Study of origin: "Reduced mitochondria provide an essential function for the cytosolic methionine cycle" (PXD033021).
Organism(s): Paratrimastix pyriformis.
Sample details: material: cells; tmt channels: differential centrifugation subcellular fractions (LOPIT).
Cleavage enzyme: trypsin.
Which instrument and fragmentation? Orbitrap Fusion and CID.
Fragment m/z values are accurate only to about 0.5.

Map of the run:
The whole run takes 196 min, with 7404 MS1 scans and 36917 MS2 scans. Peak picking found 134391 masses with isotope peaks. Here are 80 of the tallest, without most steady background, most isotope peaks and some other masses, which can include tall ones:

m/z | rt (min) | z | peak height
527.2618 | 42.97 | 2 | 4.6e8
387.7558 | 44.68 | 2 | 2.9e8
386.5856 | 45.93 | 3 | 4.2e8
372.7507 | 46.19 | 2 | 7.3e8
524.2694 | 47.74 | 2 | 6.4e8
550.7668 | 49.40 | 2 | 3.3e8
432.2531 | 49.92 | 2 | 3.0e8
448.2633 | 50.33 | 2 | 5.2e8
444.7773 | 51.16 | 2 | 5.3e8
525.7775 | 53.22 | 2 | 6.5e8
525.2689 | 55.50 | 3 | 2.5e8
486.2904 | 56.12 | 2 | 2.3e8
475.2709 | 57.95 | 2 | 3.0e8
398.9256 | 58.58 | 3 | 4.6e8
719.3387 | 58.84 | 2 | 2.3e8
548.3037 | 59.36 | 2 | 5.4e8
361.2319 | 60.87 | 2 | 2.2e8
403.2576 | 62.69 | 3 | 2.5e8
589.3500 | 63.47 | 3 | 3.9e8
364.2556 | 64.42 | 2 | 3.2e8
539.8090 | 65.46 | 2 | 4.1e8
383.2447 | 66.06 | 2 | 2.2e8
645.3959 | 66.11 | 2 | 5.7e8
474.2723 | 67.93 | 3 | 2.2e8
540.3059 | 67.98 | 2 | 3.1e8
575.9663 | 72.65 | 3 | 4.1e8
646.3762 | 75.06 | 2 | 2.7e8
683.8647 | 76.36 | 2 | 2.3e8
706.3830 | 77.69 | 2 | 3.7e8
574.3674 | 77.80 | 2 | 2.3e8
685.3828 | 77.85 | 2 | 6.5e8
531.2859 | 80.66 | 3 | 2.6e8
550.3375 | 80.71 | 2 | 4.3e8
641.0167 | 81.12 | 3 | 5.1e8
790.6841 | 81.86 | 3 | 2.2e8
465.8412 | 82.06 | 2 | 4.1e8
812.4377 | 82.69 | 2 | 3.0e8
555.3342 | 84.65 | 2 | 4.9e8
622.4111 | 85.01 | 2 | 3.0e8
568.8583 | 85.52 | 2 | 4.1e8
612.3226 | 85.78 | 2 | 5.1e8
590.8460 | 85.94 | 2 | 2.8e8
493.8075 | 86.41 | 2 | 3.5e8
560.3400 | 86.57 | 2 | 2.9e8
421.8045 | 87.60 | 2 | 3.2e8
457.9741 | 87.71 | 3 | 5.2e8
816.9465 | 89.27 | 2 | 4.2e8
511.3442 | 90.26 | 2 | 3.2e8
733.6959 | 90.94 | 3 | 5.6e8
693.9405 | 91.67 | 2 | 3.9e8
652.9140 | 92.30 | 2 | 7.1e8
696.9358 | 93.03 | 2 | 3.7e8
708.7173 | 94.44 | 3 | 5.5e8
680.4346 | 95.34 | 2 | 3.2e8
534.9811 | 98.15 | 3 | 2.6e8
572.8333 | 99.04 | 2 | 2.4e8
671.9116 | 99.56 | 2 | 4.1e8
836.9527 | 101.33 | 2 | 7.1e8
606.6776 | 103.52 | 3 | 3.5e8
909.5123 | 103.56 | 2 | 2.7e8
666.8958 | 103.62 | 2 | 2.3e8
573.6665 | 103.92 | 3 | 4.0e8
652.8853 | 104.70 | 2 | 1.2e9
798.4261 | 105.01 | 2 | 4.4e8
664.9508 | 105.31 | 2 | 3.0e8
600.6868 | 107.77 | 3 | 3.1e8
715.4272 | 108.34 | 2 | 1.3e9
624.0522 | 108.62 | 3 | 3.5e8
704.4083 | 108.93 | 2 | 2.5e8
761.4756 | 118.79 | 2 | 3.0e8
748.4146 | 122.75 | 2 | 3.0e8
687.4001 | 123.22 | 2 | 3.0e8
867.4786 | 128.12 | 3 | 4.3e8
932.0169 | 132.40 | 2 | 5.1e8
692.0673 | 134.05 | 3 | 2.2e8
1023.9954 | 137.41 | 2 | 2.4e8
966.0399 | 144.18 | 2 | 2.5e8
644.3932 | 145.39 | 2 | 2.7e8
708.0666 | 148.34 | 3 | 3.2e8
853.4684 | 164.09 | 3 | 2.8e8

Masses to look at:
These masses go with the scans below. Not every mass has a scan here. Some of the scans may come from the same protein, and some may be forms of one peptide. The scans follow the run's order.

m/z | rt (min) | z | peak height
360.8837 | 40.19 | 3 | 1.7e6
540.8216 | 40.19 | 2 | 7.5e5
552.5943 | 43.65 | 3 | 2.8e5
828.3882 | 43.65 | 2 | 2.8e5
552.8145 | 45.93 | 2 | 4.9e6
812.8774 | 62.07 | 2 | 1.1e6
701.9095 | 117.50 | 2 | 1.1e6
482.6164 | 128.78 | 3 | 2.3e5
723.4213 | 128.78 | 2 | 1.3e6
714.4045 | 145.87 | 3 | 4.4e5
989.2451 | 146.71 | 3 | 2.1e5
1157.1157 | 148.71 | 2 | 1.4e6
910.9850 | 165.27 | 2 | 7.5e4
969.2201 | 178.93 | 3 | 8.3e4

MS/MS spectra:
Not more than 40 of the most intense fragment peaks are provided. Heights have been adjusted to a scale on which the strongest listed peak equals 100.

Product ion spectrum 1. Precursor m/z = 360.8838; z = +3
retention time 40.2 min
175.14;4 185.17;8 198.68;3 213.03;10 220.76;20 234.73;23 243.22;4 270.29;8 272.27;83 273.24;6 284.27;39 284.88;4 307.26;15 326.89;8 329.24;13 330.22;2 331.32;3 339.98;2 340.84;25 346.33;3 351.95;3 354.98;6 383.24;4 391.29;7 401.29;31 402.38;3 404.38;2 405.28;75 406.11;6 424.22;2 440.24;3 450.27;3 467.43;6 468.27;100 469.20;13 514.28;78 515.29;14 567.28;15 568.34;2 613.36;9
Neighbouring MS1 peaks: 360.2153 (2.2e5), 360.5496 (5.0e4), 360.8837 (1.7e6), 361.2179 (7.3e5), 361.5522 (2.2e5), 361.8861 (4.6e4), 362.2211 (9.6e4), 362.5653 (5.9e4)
Match: [TMT6plex]-THVLEPR
Estimated probability: 99%
Fragment ions: 468.27 = b2, 272.27 = y2, 514.28 = y4, 405.28 = b5++, 284.27 = b3++, 401.29 = y3, 340.84 = b4++, 234.73 = b2++, 307.26 = y5++, 567.28 = b3, 515.29 = y4 isotope, 469.20 = b2 isotope, 613.36 = y5, 175.14 = y1, 383.24 = y3-H2O, 331.32 = b1, 402.38 = y3 isotope, 440.24 = a2, 450.27 = b2-H2O, 568.34 = b3 isotope

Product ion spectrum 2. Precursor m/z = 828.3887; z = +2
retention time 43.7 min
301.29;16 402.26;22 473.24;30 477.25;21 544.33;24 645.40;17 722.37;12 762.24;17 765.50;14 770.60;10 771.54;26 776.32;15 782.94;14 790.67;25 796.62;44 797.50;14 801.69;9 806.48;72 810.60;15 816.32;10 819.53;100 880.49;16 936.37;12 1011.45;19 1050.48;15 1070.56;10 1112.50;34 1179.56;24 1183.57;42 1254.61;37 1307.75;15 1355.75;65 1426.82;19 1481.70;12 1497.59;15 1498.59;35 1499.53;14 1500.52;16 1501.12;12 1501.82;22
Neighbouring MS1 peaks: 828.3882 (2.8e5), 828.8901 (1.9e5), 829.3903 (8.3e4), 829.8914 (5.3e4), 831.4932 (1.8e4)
Match: [TMT6plex]-ATAATMC[Carbamidomethyl]NEQSSR
Estimated probability: 99%
Fragment ions: 819.53 = prec-H2O++, 1355.75 = y12, 1183.57 = y10, 1254.61 = y11, 1112.50 = y9, 473.24 = b3, 1179.56 = b9, 544.33 = b4, 402.26 = b2, 477.25 = y4, 1011.45 = y8, 645.40 = b5, 880.49 = y7, 301.29 = b1, 776.32 = b6, 1307.75 = b10, 1050.48 = b8, 936.37 = b7, 1481.70 = b12

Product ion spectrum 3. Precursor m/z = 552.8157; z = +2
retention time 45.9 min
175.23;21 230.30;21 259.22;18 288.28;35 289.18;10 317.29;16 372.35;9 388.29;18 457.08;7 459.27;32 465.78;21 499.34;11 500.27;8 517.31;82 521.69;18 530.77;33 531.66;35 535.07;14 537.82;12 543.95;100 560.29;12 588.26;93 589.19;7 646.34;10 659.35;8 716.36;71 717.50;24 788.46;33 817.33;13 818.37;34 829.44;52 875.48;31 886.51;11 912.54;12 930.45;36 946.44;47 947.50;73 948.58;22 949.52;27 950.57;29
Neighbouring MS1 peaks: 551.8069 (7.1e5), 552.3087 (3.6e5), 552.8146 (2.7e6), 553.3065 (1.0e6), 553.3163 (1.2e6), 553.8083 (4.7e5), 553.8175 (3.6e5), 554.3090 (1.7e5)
Match: [TMT6plex]-SAAEQLTR
Estimated probability: 99%
Fragment ions: 543.95 = prec-H2O++, 588.26 = b4, 517.31 = y4, 716.36 = b5, 829.44 = b6, 930.45 = b7, 788.46 = y7, 459.27 = b3, 175.23 = y1, 388.29 = b2, 259.22 = y4++ or y2-NH3, 317.29 = b1, 560.29 = a4, 912.54 = b7-H2O, 499.34 = y4-H2O, 646.34 = y5, 589.19 = b4 isotope

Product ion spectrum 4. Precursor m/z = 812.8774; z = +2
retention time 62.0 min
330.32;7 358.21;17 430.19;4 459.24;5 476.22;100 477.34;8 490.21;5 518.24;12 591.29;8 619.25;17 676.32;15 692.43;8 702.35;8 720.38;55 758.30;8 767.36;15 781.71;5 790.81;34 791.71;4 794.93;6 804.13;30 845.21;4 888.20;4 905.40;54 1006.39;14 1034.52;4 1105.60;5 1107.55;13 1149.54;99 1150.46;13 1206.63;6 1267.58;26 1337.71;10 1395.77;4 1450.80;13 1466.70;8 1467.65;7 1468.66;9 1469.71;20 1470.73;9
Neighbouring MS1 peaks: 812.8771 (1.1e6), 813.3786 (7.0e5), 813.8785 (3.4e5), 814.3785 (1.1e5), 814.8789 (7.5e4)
Match: [TMT6plex]-QC[Carbamidomethyl]TTPGC[Carbamidomethyl]DGMLR
Estimated probability: 99%
Fragment ions: 476.22 = y4, 1149.54 = b8, 720.38 = b4, 905.40 = y8, 804.13 = prec-H2O++, 1267.58 = y11, 619.25 = b3, 358.21 = b1, 1006.39 = y9, 1107.55 = y10, 1450.80 = b11, 1150.46 = b8 isotope, 518.24 = b2, 1337.71 = b10, 477.34 = y4 isotope, 591.29 = y5 or a3, 702.35 = b4-H2O, 692.43 = a4, 330.32 = a1, 1206.63 = b9, 490.21 = a2, 459.24 = y4-NH3, 1034.52 = b7

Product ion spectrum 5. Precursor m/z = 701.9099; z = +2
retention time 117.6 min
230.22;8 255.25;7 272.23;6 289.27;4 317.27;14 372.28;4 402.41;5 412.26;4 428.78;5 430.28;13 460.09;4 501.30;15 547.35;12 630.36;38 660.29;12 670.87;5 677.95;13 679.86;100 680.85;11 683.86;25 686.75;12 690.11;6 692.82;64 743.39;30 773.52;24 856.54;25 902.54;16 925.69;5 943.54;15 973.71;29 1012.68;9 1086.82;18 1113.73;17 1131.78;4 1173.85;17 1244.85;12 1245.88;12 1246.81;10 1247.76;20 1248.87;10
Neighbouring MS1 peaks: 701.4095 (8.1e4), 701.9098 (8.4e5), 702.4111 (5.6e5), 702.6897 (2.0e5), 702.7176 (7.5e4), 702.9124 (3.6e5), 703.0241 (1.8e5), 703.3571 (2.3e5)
Match: [TMT6plex]-SLAELLSSTPR
Estimated probability: 99%
Fragment ions: 692.82 = prec-H2O++, 630.36 = b4, 743.39 = b5, 973.71 = y9, 856.54 = b6, 773.52 = y7, 1086.82 = y10, 1113.73 = b9-H2O, 902.54 = y8, 501.30 = b3, 943.54 = b7, 317.27 = b1, 430.28 = b2, 660.29 = y6, 547.35 = y5, 1012.68 = b8-H2O, 255.25 = y2-NH3, 272.23 = y2, 402.41 = a2, 925.69 = b7-H2O, 1131.78 = b9, 460.09 = y4, 289.27 = a1, 412.26 = b2-H2O

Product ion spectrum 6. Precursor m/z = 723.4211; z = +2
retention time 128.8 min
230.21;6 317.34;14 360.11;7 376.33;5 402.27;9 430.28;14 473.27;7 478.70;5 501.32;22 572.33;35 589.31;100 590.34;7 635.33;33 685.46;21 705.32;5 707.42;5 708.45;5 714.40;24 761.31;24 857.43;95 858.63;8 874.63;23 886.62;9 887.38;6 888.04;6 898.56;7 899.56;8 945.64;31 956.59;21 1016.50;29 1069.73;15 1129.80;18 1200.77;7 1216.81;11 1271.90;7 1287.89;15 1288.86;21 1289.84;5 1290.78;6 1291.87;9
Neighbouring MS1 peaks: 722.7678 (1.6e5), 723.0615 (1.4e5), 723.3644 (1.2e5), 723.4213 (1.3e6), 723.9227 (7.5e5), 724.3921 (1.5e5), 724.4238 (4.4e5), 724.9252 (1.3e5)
Match: [TMT6plex]-SLAALGDVIMAR
Estimated probability: 99%
Fragment ions: 589.31 = y5, 857.43 = b7, 572.33 = b4, 945.64 = y9, 1016.50 = y10, 761.31 = y7, 714.40 = prec-H2O++, 874.63 = y8, 501.32 = b3, 685.46 = b5, 956.59 = b8, 1129.80 = y11, 1069.73 = b9, 317.34 = b1, 430.28 = b2, 402.27 = a2, 858.63 = b7 isotope, 1200.77 = b10, 590.34 = y5 isotope, 1271.90 = b11, 360.11 = y3-NH3

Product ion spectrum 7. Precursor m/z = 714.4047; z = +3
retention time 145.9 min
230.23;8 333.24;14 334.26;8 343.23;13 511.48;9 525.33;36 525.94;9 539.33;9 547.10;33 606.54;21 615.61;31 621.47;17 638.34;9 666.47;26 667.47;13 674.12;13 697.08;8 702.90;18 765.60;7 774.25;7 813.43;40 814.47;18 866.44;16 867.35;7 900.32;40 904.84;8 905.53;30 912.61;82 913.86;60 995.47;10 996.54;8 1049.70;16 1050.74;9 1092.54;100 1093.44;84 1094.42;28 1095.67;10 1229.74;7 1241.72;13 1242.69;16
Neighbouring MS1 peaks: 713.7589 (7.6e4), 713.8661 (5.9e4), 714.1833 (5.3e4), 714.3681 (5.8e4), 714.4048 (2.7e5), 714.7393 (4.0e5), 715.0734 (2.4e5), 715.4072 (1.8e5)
Match: [TMT6plex]-IPLIFVHPEASLFDASR
Estimated probability: 99%
Fragment ions: 1092.54 = y10, 1093.44 = y10 isotope, 912.61 = b6, 900.32 = y16++, 813.43 = b5, 525.33 = a3 or b7++, 547.10 = y10++, 615.61 = y11++, 666.47 = b4, 606.54 = y11-H2O++, 814.47 = b5 isotope, 866.44 = y8, 1049.70 = b7, 333.24 = y3, 674.12 = b10++, 343.23 = b1, 667.47 = b4 isotope, 995.47 = y9, 1050.74 = b7 isotope, 638.34 = b9++, 904.84 = b14++, 996.54 = y9 isotope, 1229.74 = y11, 774.25 = b12++, 867.35 = y8 isotope

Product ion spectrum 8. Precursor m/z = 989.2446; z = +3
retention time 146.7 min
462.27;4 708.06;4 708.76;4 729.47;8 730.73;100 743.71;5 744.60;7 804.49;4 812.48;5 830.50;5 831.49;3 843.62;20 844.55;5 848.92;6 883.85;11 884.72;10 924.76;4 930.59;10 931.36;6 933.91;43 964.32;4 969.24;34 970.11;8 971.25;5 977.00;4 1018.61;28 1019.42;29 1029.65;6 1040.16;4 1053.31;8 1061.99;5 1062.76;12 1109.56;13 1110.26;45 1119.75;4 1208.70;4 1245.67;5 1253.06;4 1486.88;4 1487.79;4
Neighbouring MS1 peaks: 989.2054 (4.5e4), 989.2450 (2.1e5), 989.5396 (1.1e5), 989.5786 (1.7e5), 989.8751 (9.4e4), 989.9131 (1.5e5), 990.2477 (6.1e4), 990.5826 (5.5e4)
Match: [TMT6plex]-VVMAVTPAQTGPATAAAVAVSIPGVTK[TMT6plex]
Estimated probability: 60%
Also possible: something else - 40%
Fragment ions: 933.91 = b18++, 969.24 = b19++, 1018.61 = b20++, 843.62 = y6, 1109.56 = b9-NH3 or b22-H2O++, 883.85 = b17++, 930.59 = y7, 1053.31 = b21-H2O++, 729.47 = b5, 1029.65 = y8, 844.55 = y6 isotope, 812.48 = b6-H2O, 830.50 = b6, 924.76 = b18-H2O++

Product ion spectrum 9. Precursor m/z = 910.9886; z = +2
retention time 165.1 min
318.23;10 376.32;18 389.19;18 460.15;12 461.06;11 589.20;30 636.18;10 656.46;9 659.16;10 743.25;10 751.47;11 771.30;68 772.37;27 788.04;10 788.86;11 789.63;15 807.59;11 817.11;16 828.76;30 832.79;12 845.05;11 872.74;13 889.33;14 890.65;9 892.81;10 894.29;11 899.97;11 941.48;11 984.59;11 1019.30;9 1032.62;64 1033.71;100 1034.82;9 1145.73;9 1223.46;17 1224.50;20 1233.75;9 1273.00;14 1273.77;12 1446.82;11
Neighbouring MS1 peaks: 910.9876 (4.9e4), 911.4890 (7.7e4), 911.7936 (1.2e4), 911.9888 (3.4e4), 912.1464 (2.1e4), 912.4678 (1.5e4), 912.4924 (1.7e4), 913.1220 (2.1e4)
Match: [Acetyl]-M[Oxidation]QAAESLPIADFLK[TMT6plex]
Estimated probability: 99%
Fragment ions: 771.30 = b7-H2O, 1032.62 = y7, 589.20 = b5, 772.37 = b7-H2O isotope, 376.32 = y1, 389.19 = b3, 460.15 = b4, 807.59 = y13-H2O++, 751.47 = y4, 318.23 = b2, 659.16 = b6-NH3, 636.18 = y3, 1145.73 = y8

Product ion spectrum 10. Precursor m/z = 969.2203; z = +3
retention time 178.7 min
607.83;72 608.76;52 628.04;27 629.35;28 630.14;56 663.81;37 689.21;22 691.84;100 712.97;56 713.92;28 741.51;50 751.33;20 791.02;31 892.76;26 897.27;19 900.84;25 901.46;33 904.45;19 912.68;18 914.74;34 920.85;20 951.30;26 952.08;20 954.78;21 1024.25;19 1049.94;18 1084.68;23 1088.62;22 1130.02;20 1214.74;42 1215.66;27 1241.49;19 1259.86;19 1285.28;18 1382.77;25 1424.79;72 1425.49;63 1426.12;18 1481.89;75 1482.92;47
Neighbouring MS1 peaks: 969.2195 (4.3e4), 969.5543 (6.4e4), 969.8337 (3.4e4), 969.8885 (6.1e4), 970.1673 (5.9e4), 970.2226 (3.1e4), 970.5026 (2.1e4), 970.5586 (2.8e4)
Match: [TMT6plex]-VVTVVDPSWLGVPIPPISMQTATIR
Estimated probability: 90%
Fragment ions: 1481.89 = b12, 1424.79 = y13, 607.83 = y11++, 712.97 = y13++, 741.51 = b12++, 1482.92 = b12 isotope, 1214.74 = y11, 791.02 = y15++, 1215.66 = y11 isotope, 1382.77 = b11, 689.21 = y6

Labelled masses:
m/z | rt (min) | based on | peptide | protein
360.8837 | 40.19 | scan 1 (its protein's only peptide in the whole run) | [TMT6plex]-THVLEPR | Cullin N-terminal domain-containing protein (A0ABQ8USA0) (rests on one peptide)
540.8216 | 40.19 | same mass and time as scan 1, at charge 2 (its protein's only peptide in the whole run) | [TMT6plex]-THVLEPR | Cullin N-terminal domain-containing protein (A0ABQ8USA0) (rests on one peptide)
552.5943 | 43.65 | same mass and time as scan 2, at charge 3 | [TMT6plex]-ATAATMC[Carbamidomethyl]NEQSSR | Kinesin-like protein (A0ABQ8UVW2)
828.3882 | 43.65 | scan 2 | [TMT6plex]-ATAATMC[Carbamidomethyl]NEQSSR | Kinesin-like protein (A0ABQ8UVW2)
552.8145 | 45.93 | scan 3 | [TMT6plex]-SAAEQLTR | Kinesin-like protein (A0ABQ8UVW2)
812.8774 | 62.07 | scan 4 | [TMT6plex]-QC[Carbamidomethyl]TTPGC[Carbamidomethyl]DGMLR | Regulatory protein SIR2 homolog 7 (A0ABQ8UVK0)
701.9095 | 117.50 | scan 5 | [TMT6plex]-SLAELLSSTPR | Regulatory protein SIR2 homolog 7 (A0ABQ8UVK0)
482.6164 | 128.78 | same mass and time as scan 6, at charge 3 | [TMT6plex]-SLAALGDVIMAR | Kinesin-like protein (A0ABQ8UVW2)
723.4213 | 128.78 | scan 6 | [TMT6plex]-SLAALGDVIMAR | Kinesin-like protein (A0ABQ8UVW2)
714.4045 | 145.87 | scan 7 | [TMT6plex]-IPLIFVHPEASLFDASR | 5'-AMP-activated protein kinase subunit gamma-2 (A0ABQ8U7W1)
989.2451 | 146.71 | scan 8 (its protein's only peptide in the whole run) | [TMT6plex]-VVMAVTPAQTGPATAAAVAVSIPGVTK[TMT6plex] (uncertain) | PH domain-containing protein (A0ABQ8UC73), if the peptide is right (rests on one peptide)
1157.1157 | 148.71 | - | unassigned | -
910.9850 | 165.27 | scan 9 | [Acetyl]-M[Oxidation]QAAESLPIADFLK[TMT6plex] | 5'-AMP-activated protein kinase subunit gamma-2 (A0ABQ8U7W1)
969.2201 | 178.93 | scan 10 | [TMT6plex]-VVTVVDPSWLGVPIPPISMQTATIR | Pre-mRNA-splicing factor ATP-dependent RNA helicase prp16 (A0ABQ8UET9)

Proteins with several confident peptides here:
- Scans 2, 3 and 6: 3 peptides of Kinesin-like protein (PAPYR_725, A0ABQ8UVW2). These scans cover residues 326-333, 658-670 and 724-735 of its 806 residues.
- Scans 4 and 5: 2 peptides of Regulatory protein SIR2 homolog 7 (PAPYR_378, A0ABQ8UVK0). These scans cover residues 15-25 and 154-165 of its 377 residues.
- Scans 7 and 9: 2 peptides of 5'-AMP-activated protein kinase subunit gamma-2 (PAPYR_9635, A0ABQ8U7W1). These scans cover residues 1-14 and 131-147 of its 338 residues.